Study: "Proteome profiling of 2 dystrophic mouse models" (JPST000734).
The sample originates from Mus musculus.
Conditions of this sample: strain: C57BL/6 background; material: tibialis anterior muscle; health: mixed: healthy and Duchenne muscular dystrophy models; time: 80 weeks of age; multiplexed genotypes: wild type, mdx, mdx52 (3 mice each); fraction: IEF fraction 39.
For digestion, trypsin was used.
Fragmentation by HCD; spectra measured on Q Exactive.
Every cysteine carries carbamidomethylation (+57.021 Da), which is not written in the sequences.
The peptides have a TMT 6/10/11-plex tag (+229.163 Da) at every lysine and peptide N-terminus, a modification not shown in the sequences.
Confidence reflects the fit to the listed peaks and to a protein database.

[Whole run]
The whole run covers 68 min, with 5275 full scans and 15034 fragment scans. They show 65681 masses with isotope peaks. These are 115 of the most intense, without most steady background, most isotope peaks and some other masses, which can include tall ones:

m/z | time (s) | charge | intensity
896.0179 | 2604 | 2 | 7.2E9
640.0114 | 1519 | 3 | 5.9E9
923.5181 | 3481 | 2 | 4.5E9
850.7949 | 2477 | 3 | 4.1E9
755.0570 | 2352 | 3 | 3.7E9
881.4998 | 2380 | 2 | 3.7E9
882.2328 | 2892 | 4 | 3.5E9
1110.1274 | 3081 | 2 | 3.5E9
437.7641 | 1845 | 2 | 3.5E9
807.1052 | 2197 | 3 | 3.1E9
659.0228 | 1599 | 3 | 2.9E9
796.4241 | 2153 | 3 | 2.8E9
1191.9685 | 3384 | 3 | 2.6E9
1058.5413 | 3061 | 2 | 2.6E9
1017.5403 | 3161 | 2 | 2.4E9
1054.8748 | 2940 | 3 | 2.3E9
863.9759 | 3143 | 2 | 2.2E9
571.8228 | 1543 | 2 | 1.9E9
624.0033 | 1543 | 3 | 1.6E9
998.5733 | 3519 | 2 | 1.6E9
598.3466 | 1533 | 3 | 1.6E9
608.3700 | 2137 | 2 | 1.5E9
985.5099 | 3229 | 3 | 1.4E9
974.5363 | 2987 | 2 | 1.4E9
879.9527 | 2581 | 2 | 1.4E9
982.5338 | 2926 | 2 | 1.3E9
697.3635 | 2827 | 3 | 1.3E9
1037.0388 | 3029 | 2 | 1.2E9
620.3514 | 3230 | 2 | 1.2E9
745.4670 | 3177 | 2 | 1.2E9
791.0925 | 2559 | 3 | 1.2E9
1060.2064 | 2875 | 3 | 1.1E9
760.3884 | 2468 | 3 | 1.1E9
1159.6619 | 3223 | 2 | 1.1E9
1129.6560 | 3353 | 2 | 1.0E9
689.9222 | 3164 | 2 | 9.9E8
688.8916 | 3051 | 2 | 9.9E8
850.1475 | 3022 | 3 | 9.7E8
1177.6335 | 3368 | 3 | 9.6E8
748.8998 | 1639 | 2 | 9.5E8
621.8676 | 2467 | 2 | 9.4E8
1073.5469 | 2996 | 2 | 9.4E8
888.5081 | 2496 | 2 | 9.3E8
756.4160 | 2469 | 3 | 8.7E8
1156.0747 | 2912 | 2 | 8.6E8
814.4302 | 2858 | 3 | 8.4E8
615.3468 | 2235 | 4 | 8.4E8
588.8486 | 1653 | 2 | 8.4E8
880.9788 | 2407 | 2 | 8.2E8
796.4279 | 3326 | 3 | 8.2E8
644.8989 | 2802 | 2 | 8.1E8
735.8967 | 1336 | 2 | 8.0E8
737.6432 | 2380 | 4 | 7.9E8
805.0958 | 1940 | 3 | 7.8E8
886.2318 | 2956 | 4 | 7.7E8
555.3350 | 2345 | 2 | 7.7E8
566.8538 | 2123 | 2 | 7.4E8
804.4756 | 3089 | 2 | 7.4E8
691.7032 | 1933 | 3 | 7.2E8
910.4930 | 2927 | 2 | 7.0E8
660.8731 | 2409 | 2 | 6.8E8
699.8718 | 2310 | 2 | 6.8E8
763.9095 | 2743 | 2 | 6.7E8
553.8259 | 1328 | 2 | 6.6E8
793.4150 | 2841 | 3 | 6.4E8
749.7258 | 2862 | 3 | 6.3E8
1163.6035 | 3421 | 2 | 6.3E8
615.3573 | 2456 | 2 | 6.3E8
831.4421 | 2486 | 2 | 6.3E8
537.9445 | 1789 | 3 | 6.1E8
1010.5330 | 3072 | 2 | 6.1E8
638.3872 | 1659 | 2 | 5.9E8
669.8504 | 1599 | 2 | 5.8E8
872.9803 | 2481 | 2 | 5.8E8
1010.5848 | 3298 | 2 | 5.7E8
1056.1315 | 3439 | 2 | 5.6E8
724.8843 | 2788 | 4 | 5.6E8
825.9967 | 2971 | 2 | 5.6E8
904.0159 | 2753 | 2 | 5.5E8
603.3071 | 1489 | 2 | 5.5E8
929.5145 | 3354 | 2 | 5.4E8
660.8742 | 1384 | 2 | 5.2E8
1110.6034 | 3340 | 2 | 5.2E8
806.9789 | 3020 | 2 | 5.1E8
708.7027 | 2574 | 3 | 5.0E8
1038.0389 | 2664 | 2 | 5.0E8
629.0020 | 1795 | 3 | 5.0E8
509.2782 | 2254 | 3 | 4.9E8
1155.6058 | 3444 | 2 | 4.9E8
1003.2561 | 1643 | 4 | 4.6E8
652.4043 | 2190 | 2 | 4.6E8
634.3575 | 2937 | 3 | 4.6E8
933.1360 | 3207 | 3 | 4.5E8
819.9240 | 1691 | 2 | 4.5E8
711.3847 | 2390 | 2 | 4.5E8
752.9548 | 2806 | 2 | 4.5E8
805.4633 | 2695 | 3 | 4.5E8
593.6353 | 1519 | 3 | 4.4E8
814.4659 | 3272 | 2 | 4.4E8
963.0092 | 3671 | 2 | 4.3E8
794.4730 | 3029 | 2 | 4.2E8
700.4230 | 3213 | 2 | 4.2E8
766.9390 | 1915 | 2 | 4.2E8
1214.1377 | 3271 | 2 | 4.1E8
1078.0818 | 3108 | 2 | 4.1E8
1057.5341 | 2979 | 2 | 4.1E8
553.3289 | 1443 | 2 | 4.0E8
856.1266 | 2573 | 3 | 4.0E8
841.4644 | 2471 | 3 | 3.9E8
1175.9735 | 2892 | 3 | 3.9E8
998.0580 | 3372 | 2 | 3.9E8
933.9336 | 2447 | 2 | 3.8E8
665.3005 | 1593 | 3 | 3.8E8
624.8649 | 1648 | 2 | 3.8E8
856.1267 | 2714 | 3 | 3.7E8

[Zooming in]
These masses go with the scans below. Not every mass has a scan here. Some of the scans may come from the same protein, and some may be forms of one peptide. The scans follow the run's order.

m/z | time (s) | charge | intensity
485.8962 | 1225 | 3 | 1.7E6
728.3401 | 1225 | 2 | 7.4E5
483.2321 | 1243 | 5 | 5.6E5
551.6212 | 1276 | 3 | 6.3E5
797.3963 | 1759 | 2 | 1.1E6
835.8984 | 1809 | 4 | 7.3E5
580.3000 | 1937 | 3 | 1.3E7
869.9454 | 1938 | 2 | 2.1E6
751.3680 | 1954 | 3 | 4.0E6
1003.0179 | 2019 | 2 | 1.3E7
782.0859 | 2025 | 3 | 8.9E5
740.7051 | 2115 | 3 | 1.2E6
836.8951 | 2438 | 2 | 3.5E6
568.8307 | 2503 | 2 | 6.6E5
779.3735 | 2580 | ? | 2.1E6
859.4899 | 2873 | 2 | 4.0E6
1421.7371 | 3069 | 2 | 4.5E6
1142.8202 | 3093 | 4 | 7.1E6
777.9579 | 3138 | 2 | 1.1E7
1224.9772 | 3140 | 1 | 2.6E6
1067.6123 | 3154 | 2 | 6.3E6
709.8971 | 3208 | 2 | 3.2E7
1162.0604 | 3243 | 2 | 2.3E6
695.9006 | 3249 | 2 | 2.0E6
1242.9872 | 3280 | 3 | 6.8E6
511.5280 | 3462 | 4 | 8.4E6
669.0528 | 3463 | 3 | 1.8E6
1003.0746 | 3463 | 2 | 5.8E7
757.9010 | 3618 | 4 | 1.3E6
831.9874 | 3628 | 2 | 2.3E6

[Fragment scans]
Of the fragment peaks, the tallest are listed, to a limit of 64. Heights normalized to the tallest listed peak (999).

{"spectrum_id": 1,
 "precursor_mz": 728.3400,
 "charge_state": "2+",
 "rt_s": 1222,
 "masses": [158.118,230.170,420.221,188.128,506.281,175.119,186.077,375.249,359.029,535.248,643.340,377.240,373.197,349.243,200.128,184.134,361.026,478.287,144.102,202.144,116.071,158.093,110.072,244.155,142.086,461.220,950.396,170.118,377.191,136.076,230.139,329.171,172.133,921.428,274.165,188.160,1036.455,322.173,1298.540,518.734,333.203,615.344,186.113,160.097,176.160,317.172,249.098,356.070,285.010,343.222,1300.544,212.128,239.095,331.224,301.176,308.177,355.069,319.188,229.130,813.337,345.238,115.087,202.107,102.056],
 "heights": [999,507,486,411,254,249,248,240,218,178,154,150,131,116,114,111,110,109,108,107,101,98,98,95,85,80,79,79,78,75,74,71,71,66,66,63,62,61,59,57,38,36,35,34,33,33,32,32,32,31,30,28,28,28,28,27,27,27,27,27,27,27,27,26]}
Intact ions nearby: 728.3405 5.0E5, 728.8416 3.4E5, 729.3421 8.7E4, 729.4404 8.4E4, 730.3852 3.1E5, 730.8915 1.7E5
Fragment assignments: imm E at 102.056, imm H at 110.072, imm Y at 136.076, y1-17 at 158.093, y1 at 175.119, y2-17 at 229.130, tag ion at 230.170, a1 at 349.243, b1 at 377.240, y4 at 420.221, b5(2+) at 461.220, a2 at 478.287, b2 at 506.281, b6(2+) at 518.734, y5 at 535.248, a3 at 615.344, b3 at 643.340, y7 at 813.337, b5 at 921.428, y8 at 950.396, b6 at 1036.455
Peptide call: FEHYDDSSAR
Estimated probability: 99%
From: Cardiomyopathy-associated protein 5 (Cmya5, Q70KF4)

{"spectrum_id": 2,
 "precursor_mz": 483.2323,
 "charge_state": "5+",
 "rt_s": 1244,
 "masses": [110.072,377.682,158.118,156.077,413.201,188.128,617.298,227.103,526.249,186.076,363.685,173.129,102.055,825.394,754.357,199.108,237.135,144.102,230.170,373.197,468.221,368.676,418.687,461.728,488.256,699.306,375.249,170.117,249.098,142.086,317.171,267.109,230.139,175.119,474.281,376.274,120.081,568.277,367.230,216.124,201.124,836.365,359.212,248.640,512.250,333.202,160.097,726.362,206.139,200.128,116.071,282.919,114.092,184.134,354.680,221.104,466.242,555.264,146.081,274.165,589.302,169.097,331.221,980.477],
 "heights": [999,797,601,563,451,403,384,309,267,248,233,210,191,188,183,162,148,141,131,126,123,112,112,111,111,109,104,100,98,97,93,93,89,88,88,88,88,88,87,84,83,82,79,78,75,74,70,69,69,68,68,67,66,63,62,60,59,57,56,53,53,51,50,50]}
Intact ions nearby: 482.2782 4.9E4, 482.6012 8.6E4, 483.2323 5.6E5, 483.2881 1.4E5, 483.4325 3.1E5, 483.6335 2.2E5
Fragment assignments: imm E at 102.055, imm H at 110.072, y1 at 156.077, int(AP) at 169.097, int(SI-28) at 173.129, int(PE-28) at 199.108, int(SI) at 201.124, int(PE) at 227.103, tag ion at 230.170, int(VH) at 237.135, y2-18 at 267.109, a1 at 331.221, b1 at 359.212, b4-18(2+) at 368.676, b4(2+) at 377.682, b5(2+) at 413.201, y6(2+) at 418.687, b6(2+) at 461.728, y7(2+) at 468.221, b2 at 488.256, b7(2+) at 526.249, y9(2+) at 568.277, a3 at 589.302, b3 at 617.298, y5 at 699.306, a4 at 726.362, b4 at 754.357, b5 at 825.394, y6 at 836.365
Peptide call: EEEHAPEPESIVHREEEH
Estimated probability: 99%
From: Cardiomyopathy-associated protein 5 (Cmya5, Q70KF4)

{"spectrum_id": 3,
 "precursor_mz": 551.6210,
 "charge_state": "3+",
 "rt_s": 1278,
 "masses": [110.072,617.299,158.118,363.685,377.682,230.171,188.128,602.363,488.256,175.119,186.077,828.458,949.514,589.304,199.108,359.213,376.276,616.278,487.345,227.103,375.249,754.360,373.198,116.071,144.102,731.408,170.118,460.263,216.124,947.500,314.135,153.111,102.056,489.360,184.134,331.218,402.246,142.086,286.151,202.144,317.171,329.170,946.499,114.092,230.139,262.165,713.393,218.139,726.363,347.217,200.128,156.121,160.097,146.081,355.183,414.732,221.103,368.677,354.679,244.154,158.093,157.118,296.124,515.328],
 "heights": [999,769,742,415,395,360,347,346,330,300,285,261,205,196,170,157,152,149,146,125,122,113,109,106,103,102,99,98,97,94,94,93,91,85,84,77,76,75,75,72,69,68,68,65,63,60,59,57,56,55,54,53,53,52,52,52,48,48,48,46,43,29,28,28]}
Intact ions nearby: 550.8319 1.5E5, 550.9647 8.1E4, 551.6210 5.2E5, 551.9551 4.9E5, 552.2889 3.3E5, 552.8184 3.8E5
Fragment assignments: imm E at 102.056, imm H at 110.072, y1-17 at 158.093, y1 at 175.119, int(PE-28) at 199.108, int(PE) at 227.103, tag ion at 230.171, y2-17 at 286.151, int(PES-18) at 296.124, int(PES) at 314.135, a1 at 331.218, b1 at 359.213, b4-18(2+) at 368.677, b4(2+) at 377.682, y3 at 402.246, y7(2+) at 414.732, a2 at 460.263, b2 at 488.256, y4 at 515.328, a3 at 589.304, y5 at 602.363, b3 at 617.299, y6-18 at 713.393, a4 at 726.363, y6 at 731.408, b4 at 754.360, y7 at 828.458
Peptide call: EEEHAPESIVQR
Estimated probability: 99%
From: a variant or close relative of Cardiomyopathy-associated protein 5 (Cmya5, Q70KF4)

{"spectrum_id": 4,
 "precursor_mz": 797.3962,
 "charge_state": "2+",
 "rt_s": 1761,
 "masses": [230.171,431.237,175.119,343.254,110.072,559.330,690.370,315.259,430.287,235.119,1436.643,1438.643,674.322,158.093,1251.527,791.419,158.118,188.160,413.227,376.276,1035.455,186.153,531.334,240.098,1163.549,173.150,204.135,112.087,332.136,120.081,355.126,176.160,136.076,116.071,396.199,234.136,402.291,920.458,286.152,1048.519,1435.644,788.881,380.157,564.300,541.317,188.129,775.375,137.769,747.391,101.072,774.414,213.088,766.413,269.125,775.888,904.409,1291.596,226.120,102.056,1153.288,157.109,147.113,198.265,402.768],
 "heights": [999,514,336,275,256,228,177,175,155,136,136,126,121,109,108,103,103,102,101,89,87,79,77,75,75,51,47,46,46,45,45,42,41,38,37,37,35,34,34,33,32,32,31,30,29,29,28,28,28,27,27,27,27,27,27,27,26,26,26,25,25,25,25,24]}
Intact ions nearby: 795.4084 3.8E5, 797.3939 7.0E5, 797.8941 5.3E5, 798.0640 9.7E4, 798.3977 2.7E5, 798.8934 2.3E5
Fragment assignments: imm Q at 101.072, imm E at 102.056, imm R-17 at 112.087, y1-18 at 157.109, y1-17 at 158.093, y1 at 175.119, tag ion at 230.171, y2-17 at 286.152, a1 at 315.259, b1 at 343.254, a2 at 402.291, y3-18 at 413.227, b2 at 430.287, y3 at 431.237, a3 at 531.334, b3-18 at 541.317, b3 at 559.330, y5 at 674.322, b4 at 690.370, prec-17(2+) at 788.881, b5 at 791.419, y7 at 904.409, b6 at 920.458, y8 at 1035.455, b7 at 1048.519, b8 at 1163.549, y10 at 1251.527, b9 at 1291.596
Peptide call: LSEMTEQDQQR
Estimated probability: 99%
From: Creatine kinase S-type, mitochondrial (Ckmt2, Q6P8J7)

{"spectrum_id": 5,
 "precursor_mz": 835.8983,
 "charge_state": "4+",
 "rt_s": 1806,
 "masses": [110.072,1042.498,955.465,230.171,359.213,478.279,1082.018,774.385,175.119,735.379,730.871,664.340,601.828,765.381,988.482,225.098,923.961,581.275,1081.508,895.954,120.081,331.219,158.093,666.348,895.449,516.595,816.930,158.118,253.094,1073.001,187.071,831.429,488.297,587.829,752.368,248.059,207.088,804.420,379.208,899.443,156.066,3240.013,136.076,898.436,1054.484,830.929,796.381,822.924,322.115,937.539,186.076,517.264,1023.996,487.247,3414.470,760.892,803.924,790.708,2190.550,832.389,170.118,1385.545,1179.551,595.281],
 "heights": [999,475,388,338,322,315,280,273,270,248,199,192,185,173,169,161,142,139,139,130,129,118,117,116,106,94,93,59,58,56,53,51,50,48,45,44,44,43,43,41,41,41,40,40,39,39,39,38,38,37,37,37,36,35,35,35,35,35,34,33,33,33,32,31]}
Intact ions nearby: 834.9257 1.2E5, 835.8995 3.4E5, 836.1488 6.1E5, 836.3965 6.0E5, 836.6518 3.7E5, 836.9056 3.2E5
Fragment assignments: imm H at 110.072, imm F at 120.081, imm Y at 136.076, y1-17 at 158.093, y1 at 175.119, int(EG) at 187.071, int(HS-18) at 207.088, int(HS) at 225.098, tag ion at 230.171, int(DH) at 253.094, a1 at 331.219, b1 at 359.213, y3 at 379.208, y4 at 478.279, b11(3+) at 516.595, y11-18(2+) at 581.275, b8(2+) at 601.828, y6 at 664.340, b9(2+) at 666.348, b10(2+) at 730.871, y7 at 735.379, b11-18(2+) at 765.381, b11(2+) at 774.385, b12(2+) at 830.929, b12(2+) 13C at 831.429, b13(2+) at 895.449, b13(2+) 13C at 895.954, y8 at 898.436, y8 13C at 899.443, b14(2+) at 923.961, b6 at 937.539, y9 at 955.465, b15(2+) at 988.482, b16(2+) at 1023.996, y10 at 1042.498, b17-17(2+) at 1073.001, b17(2+) at 1081.508, b17(2+) 13C at 1082.018, y11 at 1179.551
Peptide call: EPERPVQHEESIEGEADHSGYAGEVGFR
Estimated probability: 99%
From: Ubiquitin recognition factor in ER-associated degradation protein 1 (Ufd1, P70362)

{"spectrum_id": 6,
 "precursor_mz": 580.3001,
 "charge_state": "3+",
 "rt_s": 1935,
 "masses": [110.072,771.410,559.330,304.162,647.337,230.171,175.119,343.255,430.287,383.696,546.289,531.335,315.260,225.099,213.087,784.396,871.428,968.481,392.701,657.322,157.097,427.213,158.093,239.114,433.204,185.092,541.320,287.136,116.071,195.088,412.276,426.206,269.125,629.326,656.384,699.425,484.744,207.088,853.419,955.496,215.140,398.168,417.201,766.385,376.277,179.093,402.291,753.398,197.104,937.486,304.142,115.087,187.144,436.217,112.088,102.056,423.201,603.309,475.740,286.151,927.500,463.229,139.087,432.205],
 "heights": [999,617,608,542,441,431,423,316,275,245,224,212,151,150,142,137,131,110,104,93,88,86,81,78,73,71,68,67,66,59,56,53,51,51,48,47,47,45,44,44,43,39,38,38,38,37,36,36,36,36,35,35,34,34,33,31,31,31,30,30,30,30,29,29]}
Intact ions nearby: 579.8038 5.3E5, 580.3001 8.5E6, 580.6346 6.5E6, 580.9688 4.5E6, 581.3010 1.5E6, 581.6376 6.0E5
Fragment assignments: imm E at 102.056, imm H at 110.072, imm R-17 at 112.088, int(PS-28) at 157.097, y1-17 at 158.093, y1 at 175.119, int(PS) at 185.092, int(TL-28) at 187.144, int(SH-28) at 197.104, int(SH-18) at 207.088, int(PD) at 213.087, int(TL) at 215.140, int(SH) at 225.099, tag ion at 230.171, int(HT) at 239.114, y2-18 at 286.151, y2-17 at 287.136, y2 at 304.162, a1 at 315.260, b1 at 343.255, y6-18(2+) at 383.696, y6(2+) at 392.701, a2 at 402.291, b2-18 at 412.276, int(PSHT) at 423.201, y7-18(2+) at 427.213, b2 at 430.287, y3 at 433.204, y7(2+) at 436.217, y8-18(2+) at 475.740, y8(2+) at 484.744, a3 at 531.335, b3-18 at 541.320, y4 at 546.289, b3 at 559.330, y5-18 at 629.326, y5 at 647.337, b4 at 656.384, b5-18 at 753.398, y6-18 at 766.385, b5 at 771.410, y6 at 784.396, y7-18 at 853.419, y7 at 871.428, a7 at 927.500, b7-18 at 937.486, b7 at 955.496, y8 at 968.481
Peptide call: LSEPDPSHTLEER
Estimated probability: 99%
From: SPARC-related modular calcium-binding protein 2 (Smoc2, Q8CD91)

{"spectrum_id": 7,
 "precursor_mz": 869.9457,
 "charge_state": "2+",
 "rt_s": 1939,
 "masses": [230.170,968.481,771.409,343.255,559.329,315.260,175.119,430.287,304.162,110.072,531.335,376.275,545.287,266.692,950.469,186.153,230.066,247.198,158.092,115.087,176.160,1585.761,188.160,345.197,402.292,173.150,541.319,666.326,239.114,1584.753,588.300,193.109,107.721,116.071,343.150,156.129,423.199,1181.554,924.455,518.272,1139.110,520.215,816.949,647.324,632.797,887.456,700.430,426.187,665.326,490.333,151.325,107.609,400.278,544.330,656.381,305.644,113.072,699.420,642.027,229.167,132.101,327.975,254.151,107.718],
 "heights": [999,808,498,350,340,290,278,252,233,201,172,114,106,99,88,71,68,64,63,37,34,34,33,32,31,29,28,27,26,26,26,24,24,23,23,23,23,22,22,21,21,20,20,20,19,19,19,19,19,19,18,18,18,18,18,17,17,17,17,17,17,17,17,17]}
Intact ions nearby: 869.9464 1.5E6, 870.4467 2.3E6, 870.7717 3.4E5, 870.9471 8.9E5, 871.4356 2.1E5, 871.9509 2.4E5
Same neutral mass as scan 6, in a different charge state and at about the same time. The peaks in common include that scan's b1, b2, b3, b4, b5, y1, y2 and y8.
Fragment assignments: imm H at 110.072, y1-17 at 158.092, y1 at 175.119, tag ion at 230.170, int(HT) at 239.114, y2 at 304.162, a1 at 315.260, b1 at 343.255, a2 at 402.292, int(PSHT) at 423.199, b2 at 430.287, a3 at 531.335, b3-18 at 541.319, b3 at 559.329, b9-18(2+) at 588.300, b4 at 656.381, int(PSHTLE) at 665.326, b5 at 771.409, y8-18 at 950.469, y8 at 968.481
Peptide call: LSEPDPSHTLEER
Estimated probability: 99%
From: SPARC-related modular calcium-binding protein 2 (Smoc2, Q8CD91)

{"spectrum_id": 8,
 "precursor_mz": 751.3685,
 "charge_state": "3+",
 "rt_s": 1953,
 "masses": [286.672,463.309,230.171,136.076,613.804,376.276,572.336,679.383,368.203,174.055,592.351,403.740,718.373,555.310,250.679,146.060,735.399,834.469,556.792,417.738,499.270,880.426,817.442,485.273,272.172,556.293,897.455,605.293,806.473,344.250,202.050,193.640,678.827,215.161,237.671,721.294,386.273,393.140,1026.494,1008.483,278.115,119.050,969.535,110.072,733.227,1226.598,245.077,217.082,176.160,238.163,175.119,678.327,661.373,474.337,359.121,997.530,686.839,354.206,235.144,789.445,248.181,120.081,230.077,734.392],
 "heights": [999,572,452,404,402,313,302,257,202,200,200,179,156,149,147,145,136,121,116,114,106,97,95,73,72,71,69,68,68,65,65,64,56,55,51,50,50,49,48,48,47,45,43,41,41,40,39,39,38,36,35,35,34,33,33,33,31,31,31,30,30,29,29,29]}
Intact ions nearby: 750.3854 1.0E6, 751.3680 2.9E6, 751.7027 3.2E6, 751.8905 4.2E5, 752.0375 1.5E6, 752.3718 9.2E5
Fragment assignments: imm Y at 136.076, b1(2+) at 193.640, int(SE) at 217.082, int(ND) at 230.077, tag ion at 230.171, int(DE) at 245.077, int(YN) at 278.115, b3(2+) at 286.672, int(NDE) at 359.121, b4(2+) at 368.203, y1 at 376.276, b1 at 386.273, int(YND) at 393.140, b5(2+) at 417.738, y2 at 463.309, b6(2+) at 499.270, b3-17 at 555.310, b7(2+) at 556.293, b3 at 572.336, y3 at 592.351, b8-17(2+) at 605.293, b8(2+) at 613.804, y4-18 at 661.373, b9(2+) at 678.327, b9(2+) 13C at 678.827, y4 at 679.383, b4-17 at 718.373, b4 at 735.399, a5 at 806.473, b5-17 at 817.442, b5 at 834.469, y5-17 at 880.426, y5 at 897.455, a6 at 969.535, b6 at 997.530, y6-18 at 1008.483, y6 at 1026.494, b8 at 1226.598
Peptide call: RADYVYNDEW[Dioxidation]SESK
Estimated probability: 90%
From: Isoform 3 of Titin (Ttn, A2ASS6-3)

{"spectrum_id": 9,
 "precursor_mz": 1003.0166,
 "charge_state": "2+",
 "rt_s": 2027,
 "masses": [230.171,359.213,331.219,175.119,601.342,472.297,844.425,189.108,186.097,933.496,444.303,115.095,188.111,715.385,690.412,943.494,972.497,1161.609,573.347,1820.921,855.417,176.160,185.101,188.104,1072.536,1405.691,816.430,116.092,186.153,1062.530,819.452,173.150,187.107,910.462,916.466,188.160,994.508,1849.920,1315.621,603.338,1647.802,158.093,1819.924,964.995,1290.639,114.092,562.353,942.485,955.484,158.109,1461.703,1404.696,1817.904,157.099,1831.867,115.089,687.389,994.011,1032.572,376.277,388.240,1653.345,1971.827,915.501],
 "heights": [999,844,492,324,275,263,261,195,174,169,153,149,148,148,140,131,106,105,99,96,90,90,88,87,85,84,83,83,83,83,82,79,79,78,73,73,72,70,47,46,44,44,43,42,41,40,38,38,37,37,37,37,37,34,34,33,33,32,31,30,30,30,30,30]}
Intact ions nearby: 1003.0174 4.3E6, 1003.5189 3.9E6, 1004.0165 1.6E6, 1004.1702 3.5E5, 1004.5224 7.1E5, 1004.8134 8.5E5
Fragment assignments: y1-17 at 158.093, y1 at 175.119, tag ion at 230.171, a1 at 331.219, b1 at 359.213, a2 at 444.303, b2 at 472.297, a3 at 573.347, b3 at 601.342, a4 at 687.389, b4 at 715.385, a5 at 816.430, b5 at 844.425, prec-18(2+) at 994.011, prec-17(2+) at 994.508, y6 at 1032.572, y7 at 1161.609, y9 at 1404.696
Peptide call: ELENEEENEQKR
Estimated probability: 75%

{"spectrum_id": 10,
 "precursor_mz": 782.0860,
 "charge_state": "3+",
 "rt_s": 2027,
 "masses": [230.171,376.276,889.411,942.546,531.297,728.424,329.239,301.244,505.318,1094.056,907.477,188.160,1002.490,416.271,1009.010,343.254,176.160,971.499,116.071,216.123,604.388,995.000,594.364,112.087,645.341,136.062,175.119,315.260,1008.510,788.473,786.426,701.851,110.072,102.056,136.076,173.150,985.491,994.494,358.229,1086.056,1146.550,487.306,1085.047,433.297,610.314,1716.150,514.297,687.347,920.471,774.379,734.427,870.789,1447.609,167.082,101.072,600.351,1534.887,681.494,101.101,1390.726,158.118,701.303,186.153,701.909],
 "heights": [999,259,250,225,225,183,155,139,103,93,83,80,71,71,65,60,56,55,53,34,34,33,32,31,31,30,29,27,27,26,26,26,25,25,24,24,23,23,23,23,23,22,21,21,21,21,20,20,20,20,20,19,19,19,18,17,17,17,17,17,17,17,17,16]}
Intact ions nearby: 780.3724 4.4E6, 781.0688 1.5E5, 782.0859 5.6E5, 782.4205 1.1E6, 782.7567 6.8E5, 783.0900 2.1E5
Fragment assignments: imm E at 102.056, imm R-17 at 112.087, tag ion at 230.171, a1 at 301.244, b1 at 329.239, y1 at 376.276, b2 at 416.271, y2-18 at 487.306, y2 at 505.318, int(LE[Methyl]TR) at 514.297, b3 at 531.297, y9(2+) at 600.351, y3 at 604.388, b4 at 645.341, b10(2+) at 701.851, y11(2+) at 728.424, b5 at 774.379, y5 at 788.473, b6 at 889.411, y14(2+) at 907.477, b15(2+) at 920.471, y7 at 942.546, b7 at 1002.490, y16(2+) at 1008.510
Peptide call: VSDNEDLE[Methyl]TRPGPSVEK
Estimated probability: 85%
From: Cardiomyopathy-associated protein 5 (Cmya5, Q70KF4)

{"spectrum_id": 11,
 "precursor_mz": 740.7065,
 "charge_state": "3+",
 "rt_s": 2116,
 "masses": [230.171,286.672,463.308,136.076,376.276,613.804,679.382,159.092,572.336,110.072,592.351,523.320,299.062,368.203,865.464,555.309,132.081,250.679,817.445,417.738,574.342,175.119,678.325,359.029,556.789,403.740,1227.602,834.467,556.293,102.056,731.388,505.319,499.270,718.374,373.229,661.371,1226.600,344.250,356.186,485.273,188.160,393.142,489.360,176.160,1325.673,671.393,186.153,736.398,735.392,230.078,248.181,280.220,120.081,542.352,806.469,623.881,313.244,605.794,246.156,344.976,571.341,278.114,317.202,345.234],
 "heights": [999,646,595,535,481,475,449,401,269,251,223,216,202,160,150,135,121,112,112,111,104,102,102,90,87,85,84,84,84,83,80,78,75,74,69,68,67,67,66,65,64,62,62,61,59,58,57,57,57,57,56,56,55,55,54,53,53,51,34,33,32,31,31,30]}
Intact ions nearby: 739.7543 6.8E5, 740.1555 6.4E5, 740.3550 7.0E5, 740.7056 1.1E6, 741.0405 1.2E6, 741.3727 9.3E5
Relative to scan 8, this peptide measures about 31.99 Da lighter. The peaks in common include that scan's b7(2+), b8, b8(2+), b9(2+), y1, y2, y3 and y4. Shifted by that mass: that scan's y5 to 865.464.
Fragment assignments: imm E at 102.056, imm Y at 136.076, imm W at 159.092, int(ND) at 230.078, tag ion at 230.171, int(YN) at 278.114, b3(2+) at 286.672, b4(2+) at 368.203, y1 at 376.276, int(YND) at 393.142, b5(2+) at 417.738, y2 at 463.308, b6(2+) at 499.270, b3-17 at 555.309, b7(2+) at 556.293, b3 at 572.336, y3-18 at 574.342, y3 at 592.351, b8(2+) at 613.804, y4-18 at 661.371, b9(2+) at 678.325, y4 at 679.382, b4-17 at 718.374, a5 at 806.469, b5-17 at 817.445, b5 at 834.467, y5 at 865.464, b8 at 1226.600, b8 13C at 1227.602
Peptide call: RADYVYNDEWSESK
Estimated probability: 99%
From: Isoform 3 of Titin (Ttn, A2ASS6-3)

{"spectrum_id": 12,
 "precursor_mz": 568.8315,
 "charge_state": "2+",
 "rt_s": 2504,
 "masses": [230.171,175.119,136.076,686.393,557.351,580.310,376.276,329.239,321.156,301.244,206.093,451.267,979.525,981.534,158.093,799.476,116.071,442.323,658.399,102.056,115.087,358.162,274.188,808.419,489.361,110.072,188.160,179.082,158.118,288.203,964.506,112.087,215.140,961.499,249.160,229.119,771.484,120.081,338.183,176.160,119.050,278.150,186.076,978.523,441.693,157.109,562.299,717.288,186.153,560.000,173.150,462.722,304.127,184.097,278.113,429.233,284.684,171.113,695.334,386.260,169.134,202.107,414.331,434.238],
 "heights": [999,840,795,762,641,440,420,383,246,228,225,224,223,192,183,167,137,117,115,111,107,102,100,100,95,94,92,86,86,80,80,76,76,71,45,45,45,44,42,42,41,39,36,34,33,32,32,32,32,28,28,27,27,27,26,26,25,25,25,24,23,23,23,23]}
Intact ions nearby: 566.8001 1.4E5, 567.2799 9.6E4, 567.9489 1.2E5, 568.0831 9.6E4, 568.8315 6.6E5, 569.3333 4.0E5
Fragment assignments: imm E at 102.056, imm R-17 at 112.087, imm Y at 136.076, y1-18 at 157.109, y1-17 at 158.093, y1 at 175.119, int(ID) at 229.119, tag ion at 230.171, a1 at 301.244, y2-17 at 321.156, b1 at 329.239, y2 at 338.183, int(IDE) at 358.162, a2 at 414.331, y3-17 at 434.238, b2 at 442.323, y3 at 451.267, b3 at 557.351, y4-18 at 562.299, y4 at 580.310, a4 at 658.399, b4 at 686.393, y5 at 695.334, a5 at 771.484, b5 at 799.476, y6 at 808.419
Peptide call: VIDEIYR
Estimated probability: 50%
Also possible: VLDELYR (confidence 50%)
From: Tumor necrosis factor alpha-induced protein 8-like protein 2 (Tnfaip8l2, Q9D8Y7) (or a close relative)

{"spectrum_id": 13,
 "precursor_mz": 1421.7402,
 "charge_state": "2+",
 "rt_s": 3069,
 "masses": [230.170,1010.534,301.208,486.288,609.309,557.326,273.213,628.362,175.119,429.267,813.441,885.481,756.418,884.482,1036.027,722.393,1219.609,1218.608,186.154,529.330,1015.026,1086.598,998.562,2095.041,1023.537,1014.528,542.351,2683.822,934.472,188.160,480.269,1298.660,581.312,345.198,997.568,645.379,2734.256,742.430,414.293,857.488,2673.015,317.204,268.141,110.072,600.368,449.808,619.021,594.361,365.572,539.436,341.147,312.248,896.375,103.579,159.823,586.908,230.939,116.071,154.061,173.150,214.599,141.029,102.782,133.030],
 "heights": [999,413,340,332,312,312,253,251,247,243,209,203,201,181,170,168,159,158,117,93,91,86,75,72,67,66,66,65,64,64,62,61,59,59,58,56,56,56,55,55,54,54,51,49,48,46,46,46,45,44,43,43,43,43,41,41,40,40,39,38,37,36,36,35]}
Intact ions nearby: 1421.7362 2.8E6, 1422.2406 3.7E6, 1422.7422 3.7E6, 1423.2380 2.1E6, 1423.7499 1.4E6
Fragment assignments: y1 at 175.119, tag ion at 230.170, a1 at 273.213, b1 at 301.208, b2 at 429.267, b3 at 486.288, a4 at 529.330, b4 at 557.326, a5 at 600.368, b5 at 628.362, b6 at 756.418, b7 at 813.441, b8 at 884.482, b8 13C at 885.481, b9 at 997.568, y10 at 1218.608, y10 13C at 1219.609
Peptide call: AQGAAQGAIWGAVVDTQNTEQTLQR
Estimated probability: 99%
From: Laminin subunit beta-2 (Lamb2, Q61292)

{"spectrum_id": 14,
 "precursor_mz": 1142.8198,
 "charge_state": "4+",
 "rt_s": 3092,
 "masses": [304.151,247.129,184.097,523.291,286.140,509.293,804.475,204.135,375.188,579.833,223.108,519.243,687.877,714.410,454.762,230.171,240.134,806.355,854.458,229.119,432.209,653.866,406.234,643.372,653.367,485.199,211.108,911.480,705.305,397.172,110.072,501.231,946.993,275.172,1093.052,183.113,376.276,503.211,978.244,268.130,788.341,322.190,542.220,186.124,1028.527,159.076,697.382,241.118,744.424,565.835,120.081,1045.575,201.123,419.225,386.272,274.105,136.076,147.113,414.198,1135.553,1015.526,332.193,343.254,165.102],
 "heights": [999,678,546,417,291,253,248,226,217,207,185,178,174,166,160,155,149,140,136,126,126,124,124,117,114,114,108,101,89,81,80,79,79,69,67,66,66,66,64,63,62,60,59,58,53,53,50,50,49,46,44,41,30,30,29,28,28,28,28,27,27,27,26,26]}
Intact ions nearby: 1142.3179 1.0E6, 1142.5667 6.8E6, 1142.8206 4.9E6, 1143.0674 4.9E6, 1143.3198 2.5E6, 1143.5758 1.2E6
Fragment assignments: no assignments
Peptide call: unknown

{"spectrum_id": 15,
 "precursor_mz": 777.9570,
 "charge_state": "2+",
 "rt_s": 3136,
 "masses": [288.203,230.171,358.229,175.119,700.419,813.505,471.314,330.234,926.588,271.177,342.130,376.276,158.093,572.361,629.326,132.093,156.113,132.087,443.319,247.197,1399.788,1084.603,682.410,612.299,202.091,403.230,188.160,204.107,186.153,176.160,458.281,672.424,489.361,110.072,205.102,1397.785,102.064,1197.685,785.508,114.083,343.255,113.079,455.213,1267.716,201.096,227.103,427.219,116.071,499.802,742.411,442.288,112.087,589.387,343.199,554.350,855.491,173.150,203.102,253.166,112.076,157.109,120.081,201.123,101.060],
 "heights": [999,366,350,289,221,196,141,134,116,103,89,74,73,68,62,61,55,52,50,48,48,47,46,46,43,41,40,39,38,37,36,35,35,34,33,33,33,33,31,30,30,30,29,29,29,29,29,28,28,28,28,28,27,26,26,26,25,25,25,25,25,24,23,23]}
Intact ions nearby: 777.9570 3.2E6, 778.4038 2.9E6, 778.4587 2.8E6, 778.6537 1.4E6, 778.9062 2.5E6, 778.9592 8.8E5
Fragment assignments: imm R-17 at 112.087, y1-18 at 157.109, y1-17 at 158.093, y1 at 175.119, int(PE) at 227.103, tag ion at 230.171, y2-17 at 271.177, y2 at 288.203, a1 at 330.234, int(PED) at 342.130, int(ITQ) at 343.199, b1 at 358.229, y3 at 403.230, a2 at 443.319, int(LPED) at 455.213, b2 at 471.314, b3-18 at 554.350, b3 at 572.361, y5-17 at 612.299, y5 at 629.326, a4 at 672.424, b4-18 at 682.410, b4 at 700.419, y6 at 742.411, a5 at 785.508, b5 at 813.505, y7 at 855.491, b6 at 926.588, y9 at 1084.603, y10 at 1197.685, b9 at 1267.716
Peptide call: QITQLLPEDLR
Estimated probability: 99%
From: 5'-deoxynucleotidase HDDC2 (Hddc2, Q3SXD3)

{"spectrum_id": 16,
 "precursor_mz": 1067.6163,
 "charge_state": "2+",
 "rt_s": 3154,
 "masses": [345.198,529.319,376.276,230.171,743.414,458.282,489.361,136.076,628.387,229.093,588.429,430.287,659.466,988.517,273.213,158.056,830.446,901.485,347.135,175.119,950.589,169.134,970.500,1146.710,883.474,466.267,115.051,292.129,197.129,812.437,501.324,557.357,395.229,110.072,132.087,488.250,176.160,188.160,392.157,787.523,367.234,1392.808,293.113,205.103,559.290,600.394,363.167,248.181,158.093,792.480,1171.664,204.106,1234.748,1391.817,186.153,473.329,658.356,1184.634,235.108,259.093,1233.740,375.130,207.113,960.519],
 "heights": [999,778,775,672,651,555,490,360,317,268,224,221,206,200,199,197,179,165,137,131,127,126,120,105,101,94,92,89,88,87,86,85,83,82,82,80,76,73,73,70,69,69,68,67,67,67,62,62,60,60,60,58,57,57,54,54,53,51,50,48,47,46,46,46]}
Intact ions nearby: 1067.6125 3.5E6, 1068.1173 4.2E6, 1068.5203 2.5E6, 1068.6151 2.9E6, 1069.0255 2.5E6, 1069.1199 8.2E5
Fragment assignments: imm Y at 136.076, int(PV-28) at 169.134, int(PV) at 197.129, tag ion at 230.171, int(YQ) at 292.129, b1 at 345.198, int(YQA) at 363.167, y1 at 376.276, a2 at 430.287, b2 at 458.282, int(PVYQ) at 488.250, y2 at 489.361, a3 at 501.324, b3 at 529.319, int(PVYQA) at 559.290, y3 at 588.429, a4 at 600.394, b4 at 628.387, int(PVYQAV) at 658.356, y4 at 659.466, b5 at 743.414, y5 at 787.523, b6-18 at 812.437, b6 at 830.446, b7-18 at 883.474, b7 at 901.485, y6 at 950.589, a8 at 960.519, b8-18 at 970.500, b8 at 988.517, y8 at 1146.710, b10 at 1184.634, y9 at 1233.740, y9 13C at 1234.748, y11 at 1391.817
Peptide call: DLAVDSASPVYQAVIK
Estimated probability: 99%
From: LIM domain-binding protein 3 (Ldb3, Q9JKS4)

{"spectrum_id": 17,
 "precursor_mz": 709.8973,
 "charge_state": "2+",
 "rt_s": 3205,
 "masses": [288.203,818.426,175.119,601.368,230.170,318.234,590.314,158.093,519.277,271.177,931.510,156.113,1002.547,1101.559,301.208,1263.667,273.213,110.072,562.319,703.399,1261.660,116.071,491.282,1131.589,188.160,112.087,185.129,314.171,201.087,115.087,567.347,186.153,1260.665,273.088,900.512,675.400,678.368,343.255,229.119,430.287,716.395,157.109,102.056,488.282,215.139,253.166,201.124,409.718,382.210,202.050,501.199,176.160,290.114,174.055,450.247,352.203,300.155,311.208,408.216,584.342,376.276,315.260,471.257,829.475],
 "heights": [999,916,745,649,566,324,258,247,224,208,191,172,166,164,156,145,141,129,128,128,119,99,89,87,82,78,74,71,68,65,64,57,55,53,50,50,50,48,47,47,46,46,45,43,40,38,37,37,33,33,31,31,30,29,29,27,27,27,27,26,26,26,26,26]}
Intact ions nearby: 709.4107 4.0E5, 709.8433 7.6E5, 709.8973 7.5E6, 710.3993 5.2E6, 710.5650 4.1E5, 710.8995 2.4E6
Fragment assignments: imm E at 102.056, imm R-17 at 112.087, y1-18 at 157.109, y1-17 at 158.093, y1 at 175.119, int(AL) at 185.129, int(AE) at 201.087, int(LD-28) at 201.124, int(LD) at 229.119, tag ion at 230.170, y2-17 at 271.177, a1 at 273.213, y2 at 288.203, int(W[Dioxidation]A) at 290.114, int(ALD) at 300.155, b1 at 301.208, int(IAE) at 314.171, y4-17 at 471.257, y4 at 488.282, a2 at 491.282, b2 at 519.277, a3 at 562.319, y5-17 at 584.342, b3 at 590.314, y5 at 601.368, a4 at 675.400, b4 at 703.399, y6 at 716.395, b5 at 818.426, y7 at 829.475, y8 at 900.512, b6 at 931.510, b7 at 1002.547, y9-17 at 1101.559, b8 at 1131.589
Peptide call: AW[Dioxidation]ALDIAELR
Estimated probability: 90%
From: Alanine aminotransferase 1 (Gpt, Q8QZR5)

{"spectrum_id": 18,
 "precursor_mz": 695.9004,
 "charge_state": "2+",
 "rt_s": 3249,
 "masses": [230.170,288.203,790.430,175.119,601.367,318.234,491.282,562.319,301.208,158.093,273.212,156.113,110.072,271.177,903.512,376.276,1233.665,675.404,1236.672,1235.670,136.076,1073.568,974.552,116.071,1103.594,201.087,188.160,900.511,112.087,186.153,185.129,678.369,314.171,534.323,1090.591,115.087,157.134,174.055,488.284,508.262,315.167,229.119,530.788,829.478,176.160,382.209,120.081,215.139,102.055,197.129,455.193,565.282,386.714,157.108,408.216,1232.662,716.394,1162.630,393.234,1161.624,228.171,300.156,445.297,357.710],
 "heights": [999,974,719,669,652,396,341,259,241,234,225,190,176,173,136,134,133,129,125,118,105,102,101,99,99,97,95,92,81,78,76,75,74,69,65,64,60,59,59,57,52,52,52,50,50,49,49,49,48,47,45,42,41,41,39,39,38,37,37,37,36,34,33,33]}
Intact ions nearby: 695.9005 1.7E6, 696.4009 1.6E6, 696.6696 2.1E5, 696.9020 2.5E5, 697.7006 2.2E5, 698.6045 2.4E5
Relative to scan 17, the neutral mass is about 27.99 Da lighter. Shared peaks include that scan's b1, y1, y2, y4, y5, y6, y7 and y8. Moved by the same mass: that scan's b2 to 491.282, b3 to 562.319, b4 to 675.404, b5 to 790.430, b6 to 903.512.
Fragment assignments: imm E at 102.055, imm R-17 at 112.087, y1-18 at 157.108, int(AL-28) at 157.134, y1-17 at 158.093, y1 at 175.119, int(AL) at 185.129, int(AE) at 201.087, int(LD) at 229.119, tag ion at 230.170, y2-17 at 271.177, a1 at 273.212, y2 at 288.203, int(ALD) at 300.156, b1 at 301.208, int(IAE) at 314.171, y4 at 488.284, b2 at 491.282, a3 at 534.323, b3 at 562.319, y5 at 601.367, b4 at 675.404, y6 at 716.394, b5 at 790.430, y7 at 829.478, y8 at 900.511, b6 at 903.512, b7 at 974.552, y9-17 at 1073.568, y9 at 1090.591, b8 at 1103.594
Peptide call: AW[Trp->Kynurenin]ALDIAELR
Estimated probability: 90%
From: Alanine aminotransferase 1 (Gpt, Q8QZR5)

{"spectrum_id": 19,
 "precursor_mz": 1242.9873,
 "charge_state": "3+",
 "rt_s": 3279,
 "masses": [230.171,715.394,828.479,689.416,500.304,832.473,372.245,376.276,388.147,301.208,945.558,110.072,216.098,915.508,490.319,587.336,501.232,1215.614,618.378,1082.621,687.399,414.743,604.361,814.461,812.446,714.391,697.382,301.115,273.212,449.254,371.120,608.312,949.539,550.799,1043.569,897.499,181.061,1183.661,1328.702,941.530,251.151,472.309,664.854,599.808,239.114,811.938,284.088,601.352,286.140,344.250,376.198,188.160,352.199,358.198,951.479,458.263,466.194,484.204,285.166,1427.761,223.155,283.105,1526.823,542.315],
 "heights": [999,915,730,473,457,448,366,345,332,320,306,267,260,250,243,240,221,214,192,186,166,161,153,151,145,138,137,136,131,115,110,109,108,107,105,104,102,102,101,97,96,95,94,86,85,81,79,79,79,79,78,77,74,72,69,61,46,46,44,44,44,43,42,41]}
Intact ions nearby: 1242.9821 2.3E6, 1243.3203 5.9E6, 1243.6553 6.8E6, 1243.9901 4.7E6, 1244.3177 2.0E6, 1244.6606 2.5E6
Fragment assignments: imm H at 110.072, int(QS) at 216.098, int(HL-28) at 223.155, tag ion at 230.171, int(TH) at 239.114, int(HL) at 251.151, a1 at 273.212, int(GDL) at 286.140, int(QGD) at 301.115, b1 at 301.208, a2 at 344.250, int(THL) at 352.199, b2 at 372.245, y1 at 376.276, int(SQGD) at 388.147, a3 at 472.309, y2 at 490.319, b3 at 500.304, b4 at 587.336, y3-17 at 601.352, y3 at 618.378, a5 at 687.399, y4 at 689.416, b5-18 at 697.382, b5 at 715.394, y5-18 at 814.461, b6 at 828.479, y5 at 832.473, b7-18 at 897.499, b7 at 915.508, y6 at 945.558, y15(2+) at 951.479, b8 at 1043.569, y7 at 1082.621, y8 at 1183.661, b10 at 1215.614, b11 at 1328.702, b12 at 1427.761
Peptide call: AAQSQLSQGDLVVAIDGVNTDTMTHLE[Methyl]AQNK
Estimated probability: 90%
From: LIM domain-binding protein 3 (Ldb3, Q9JKS4)

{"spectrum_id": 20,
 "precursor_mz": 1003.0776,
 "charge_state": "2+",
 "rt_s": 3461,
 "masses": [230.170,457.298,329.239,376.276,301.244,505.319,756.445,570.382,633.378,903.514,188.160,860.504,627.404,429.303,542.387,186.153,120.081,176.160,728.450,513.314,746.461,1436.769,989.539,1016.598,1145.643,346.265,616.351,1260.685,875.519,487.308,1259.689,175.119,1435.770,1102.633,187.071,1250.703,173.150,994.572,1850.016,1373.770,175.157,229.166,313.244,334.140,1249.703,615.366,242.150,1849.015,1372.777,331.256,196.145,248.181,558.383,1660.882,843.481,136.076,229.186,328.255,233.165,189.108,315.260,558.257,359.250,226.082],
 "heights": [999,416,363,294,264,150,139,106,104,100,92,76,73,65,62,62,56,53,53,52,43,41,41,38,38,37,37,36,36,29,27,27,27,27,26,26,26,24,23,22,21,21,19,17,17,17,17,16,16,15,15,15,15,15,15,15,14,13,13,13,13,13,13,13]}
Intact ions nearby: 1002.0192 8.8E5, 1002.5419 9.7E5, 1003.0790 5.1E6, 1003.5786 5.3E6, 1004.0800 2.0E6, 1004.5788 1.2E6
Fragment assignments: imm F at 120.081, int(GE) at 187.071, tag ion at 230.170, int(QL) at 242.150, a1 at 301.244, b1 at 329.239, int(GEF) at 334.140, y1-17 at 359.250, y1 at 376.276, a2 at 429.303, b2 at 457.298, y2-18 at 487.308, y2 at 505.319, a3 at 542.387, b3 at 570.382, y3-18 at 615.366, y3-17 at 616.351, b4 at 627.404, y3 at 633.378, y4-18 at 728.450, y4 at 746.461, b5 at 756.445, y5-17 at 843.481, y5 at 860.504, a6 at 875.519, b6 at 903.514, y6 at 989.539, b7 at 1016.598, y7 at 1102.633, b8 at 1145.643, y8 at 1249.703, y8 13C at 1250.703, b9 at 1259.689, b9 13C at 1260.685, b10 at 1372.777, b10 13C at 1373.770, y10 at 1435.770, y10 13C at 1436.769
Peptide call: VQLGEFLENLQEK
Estimated probability: 99%
From: Cardiomyopathy-associated protein 5 (Cmya5, Q70KF4)

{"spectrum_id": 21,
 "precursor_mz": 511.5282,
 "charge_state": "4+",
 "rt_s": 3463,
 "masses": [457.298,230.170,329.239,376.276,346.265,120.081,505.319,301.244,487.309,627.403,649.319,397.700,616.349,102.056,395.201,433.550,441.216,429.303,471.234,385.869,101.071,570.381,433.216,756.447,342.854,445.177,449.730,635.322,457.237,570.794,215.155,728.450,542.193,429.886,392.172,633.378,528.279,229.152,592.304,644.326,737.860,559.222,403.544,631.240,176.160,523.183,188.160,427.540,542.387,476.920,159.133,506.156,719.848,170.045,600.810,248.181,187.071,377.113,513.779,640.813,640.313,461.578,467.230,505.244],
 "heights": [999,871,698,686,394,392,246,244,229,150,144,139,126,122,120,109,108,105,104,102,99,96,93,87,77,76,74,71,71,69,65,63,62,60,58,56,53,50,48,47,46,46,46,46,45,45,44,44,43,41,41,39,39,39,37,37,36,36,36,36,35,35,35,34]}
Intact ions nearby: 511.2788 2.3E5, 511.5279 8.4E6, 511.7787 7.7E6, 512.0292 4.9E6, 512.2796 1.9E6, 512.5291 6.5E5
Relative to scan 20, this peptide measures about 37.94 Da heavier. The peaks in common include scan 20's b1, b2, b3, b4, b5, y1, y2 and y3.
Fragment assignments: imm Q at 101.071, imm E at 102.056, imm F at 120.081, int(GE) at 187.071, tag ion at 230.170, a1 at 301.244, b1 at 329.239, y1 at 376.276, a2 at 429.303, b2 at 457.298, y2-18 at 487.309, y6-18(2+) at 505.244, y2 at 505.319, int(E[Cation:Ca]NLQ) at 523.183, int(FLE[Cation:Ca]N) at 542.193, a3 at 542.387, b3 at 570.381, y7(2+) at 570.794, y3-17 at 616.349, b4 at 627.403, y3 at 633.378, y8-18(2+) at 635.322, y8(2+) at 644.326, y4-18 at 728.450, b5 at 756.447
Peptide call: VQLGEFLENLQEK plus a calcium ion in place of two protons (+37.947 Da), site not determined
Estimated probability: 90%
From: Cardiomyopathy-associated protein 5 (Cmya5, Q70KF4)

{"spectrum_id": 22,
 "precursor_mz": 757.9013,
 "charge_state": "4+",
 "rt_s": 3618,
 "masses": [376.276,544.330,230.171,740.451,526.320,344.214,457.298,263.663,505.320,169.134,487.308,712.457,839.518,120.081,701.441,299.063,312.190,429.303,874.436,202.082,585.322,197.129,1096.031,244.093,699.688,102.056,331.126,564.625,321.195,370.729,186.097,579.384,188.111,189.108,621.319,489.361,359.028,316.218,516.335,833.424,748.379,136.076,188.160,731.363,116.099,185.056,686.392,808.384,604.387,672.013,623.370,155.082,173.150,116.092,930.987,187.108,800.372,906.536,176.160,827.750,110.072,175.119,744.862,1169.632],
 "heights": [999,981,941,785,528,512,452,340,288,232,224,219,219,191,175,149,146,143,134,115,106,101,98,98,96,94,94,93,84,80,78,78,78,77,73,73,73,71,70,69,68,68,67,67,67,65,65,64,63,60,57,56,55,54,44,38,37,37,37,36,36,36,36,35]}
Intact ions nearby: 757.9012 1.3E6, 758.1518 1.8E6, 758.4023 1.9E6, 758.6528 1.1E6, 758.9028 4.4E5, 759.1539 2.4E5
Fragment assignments: imm E at 102.056, imm F at 120.081, int(GP) at 155.082, int(PV-28) at 169.134, int(VS) at 187.108, int(PV) at 197.129, int(SN) at 202.082, tag ion at 230.171, int(NE) at 244.093, a1 at 316.218, int(SNE) at 331.126, b1 at 344.214, y5-18(2+) at 370.729, y1 at 376.276, a2 at 429.303, b2 at 457.298, y2-18 at 487.308, y2 at 505.320, a3 at 516.335, b3-18 at 526.320, b3 at 544.330, y3 at 604.387, b4-18 at 623.370, y4 at 701.441, a5 at 712.457, b5 at 740.451, y12-18(2+) at 808.384, b6 at 839.518, b9 at 1169.632
Peptide call: NLSPVVSNELLEQAFSQFGPVEK with a potassium ion in place of a proton (+37.956 Da); the site is not settled
Estimated probability: 40%
From: Paraspeckle component 1 (Pspc1, Q8R326), if the peptide is right

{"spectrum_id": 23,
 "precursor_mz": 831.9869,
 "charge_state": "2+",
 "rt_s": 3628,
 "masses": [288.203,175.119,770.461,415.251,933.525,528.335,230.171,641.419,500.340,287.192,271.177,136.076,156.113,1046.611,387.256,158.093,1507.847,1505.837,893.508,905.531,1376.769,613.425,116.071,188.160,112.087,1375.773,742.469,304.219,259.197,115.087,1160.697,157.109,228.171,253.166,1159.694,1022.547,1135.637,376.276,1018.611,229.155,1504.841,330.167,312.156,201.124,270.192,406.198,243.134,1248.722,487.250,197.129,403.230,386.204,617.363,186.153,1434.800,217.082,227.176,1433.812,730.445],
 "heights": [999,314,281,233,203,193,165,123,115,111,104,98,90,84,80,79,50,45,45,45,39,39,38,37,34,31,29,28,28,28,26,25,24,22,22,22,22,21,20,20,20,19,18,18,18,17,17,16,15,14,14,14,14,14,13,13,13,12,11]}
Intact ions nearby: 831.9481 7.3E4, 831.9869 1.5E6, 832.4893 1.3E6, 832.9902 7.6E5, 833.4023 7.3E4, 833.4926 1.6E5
Fragment assignments: imm R-17 at 112.087, imm Y at 136.076, y1-18 at 157.109, y1-17 at 158.093, y1 at 175.119, int(TD) at 217.082, int(LL) at 227.176, tag ion at 230.171, int(LE) at 243.134, a1 at 259.197, y2-18 at 270.192, y2-17 at 271.177, b1 at 287.192, y2 at 288.203, int(LTD-18) at 312.156, int(LTD) at 330.167, y3-17 at 386.204, a2 at 387.256, y3 at 403.230, int(LEY) at 406.198, b2 at 415.251, y4-17 at 487.250, a3 at 500.340, b3 at 528.335, a4 at 613.425, y5 at 617.363, b4 at 641.419, y6 at 730.445, a5 at 742.469, b5 at 770.461, y7 at 893.508, a6 at 905.531, b6 at 933.525, a7 at 1018.611, y8 at 1022.547, b7 at 1046.611, y9 at 1135.637, b8 at 1159.694, b8 13C at 1160.697, y10 at 1248.722, b10 at 1375.773, y11 at 1376.769
Peptide call: GQLLEYILTDLR
Estimated probability: 99%
From: MAM domain-containing glycosylphosphatidylinositol anchor protein 1 (Mdga1, Q0PMG2)

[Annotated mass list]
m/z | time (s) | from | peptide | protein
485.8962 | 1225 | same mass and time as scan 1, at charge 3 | FEHYDDSSAR | Cmya5
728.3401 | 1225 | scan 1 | FEHYDDSSAR | Cmya5
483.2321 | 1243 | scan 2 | EEEHAPEPESIVHREEEH | Cmya5
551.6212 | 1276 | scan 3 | EEEHAPESIVQR | a variant or close relative of Cmya5
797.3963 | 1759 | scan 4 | LSEMTEQDQQR | Ckmt2
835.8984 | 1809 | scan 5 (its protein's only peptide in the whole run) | EPERPVQHEESIEGEADHSGYAGEVGFR | Ufd1 (rests on one peptide)
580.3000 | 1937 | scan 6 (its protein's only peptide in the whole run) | LSEPDPSHTLEER | Smoc2 (rests on one peptide)
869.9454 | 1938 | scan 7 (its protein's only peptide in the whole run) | LSEPDPSHTLEER | Smoc2 (rests on one peptide)
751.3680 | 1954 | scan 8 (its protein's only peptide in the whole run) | RADYVYNDEW[Dioxidation]SESK | Ttn (rests on one peptide)
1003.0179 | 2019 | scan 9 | ELENEEENEQKR (uncertain) | -
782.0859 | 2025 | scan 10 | VSDNEDLE[Methyl]TRPGPSVEK | Cmya5
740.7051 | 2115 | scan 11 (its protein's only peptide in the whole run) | RADYVYNDEWSESK | Ttn (rests on one peptide)
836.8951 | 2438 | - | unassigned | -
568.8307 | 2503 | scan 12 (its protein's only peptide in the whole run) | VIDEIYR (I or L uncertain) | Tnfaip8l2 (or a close relative) (rests on one peptide)
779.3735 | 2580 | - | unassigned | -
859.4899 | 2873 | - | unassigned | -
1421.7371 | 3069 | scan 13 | AQGAAQGAIWGAVVDTQNTEQTLQR | Lamb2
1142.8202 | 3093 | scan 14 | unassigned | -
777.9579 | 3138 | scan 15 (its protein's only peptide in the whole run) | QITQLLPEDLR | Hddc2 (rests on one peptide)
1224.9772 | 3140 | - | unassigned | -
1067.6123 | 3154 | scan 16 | DLAVDSASPVYQAVIK | Ldb3
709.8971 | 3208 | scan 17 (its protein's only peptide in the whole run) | AW[Dioxidation]ALDIAELR | Gpt (rests on one peptide)
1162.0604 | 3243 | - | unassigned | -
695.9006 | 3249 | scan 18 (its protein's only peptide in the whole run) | AW[Trp->Kynurenin]ALDIAELR | Gpt (rests on one peptide)
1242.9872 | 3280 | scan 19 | AAQSQLSQGDLVVAIDGVNTDTMTHLE[Methyl]AQNK | Ldb3
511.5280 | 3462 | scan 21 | VQLGEFLENLQEK, carrying a calcium ion in place of two protons (+37.947 Da) at an undetermined site | Cmya5
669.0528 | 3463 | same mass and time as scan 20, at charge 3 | VQLGEFLENLQEK | Cmya5
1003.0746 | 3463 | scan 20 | VQLGEFLENLQEK | Cmya5
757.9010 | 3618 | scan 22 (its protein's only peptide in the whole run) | NLSPVVSNELLEQAFSQFGPVEK with a potassium ion in place of a proton (+37.956 Da); the site is not settled (only a guess) | Pspc1, if the peptide is right (rests on one peptide)
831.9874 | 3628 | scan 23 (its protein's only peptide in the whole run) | GQLLEYILTDLR | Mdga1 (rests on one peptide)

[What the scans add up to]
- Scans 1, 2, 3, 10, 20 and 21: 5 peptides of Cardiomyopathy-associated protein 5 (Cmya5, Q70KF4) or of its close relatives.
- Scans 16 and 19: 2 peptides of LIM domain-binding protein 3 (Ldb3, Q9JKS4). These scans cover residues 38-68 and 233-248 of its 723 residues.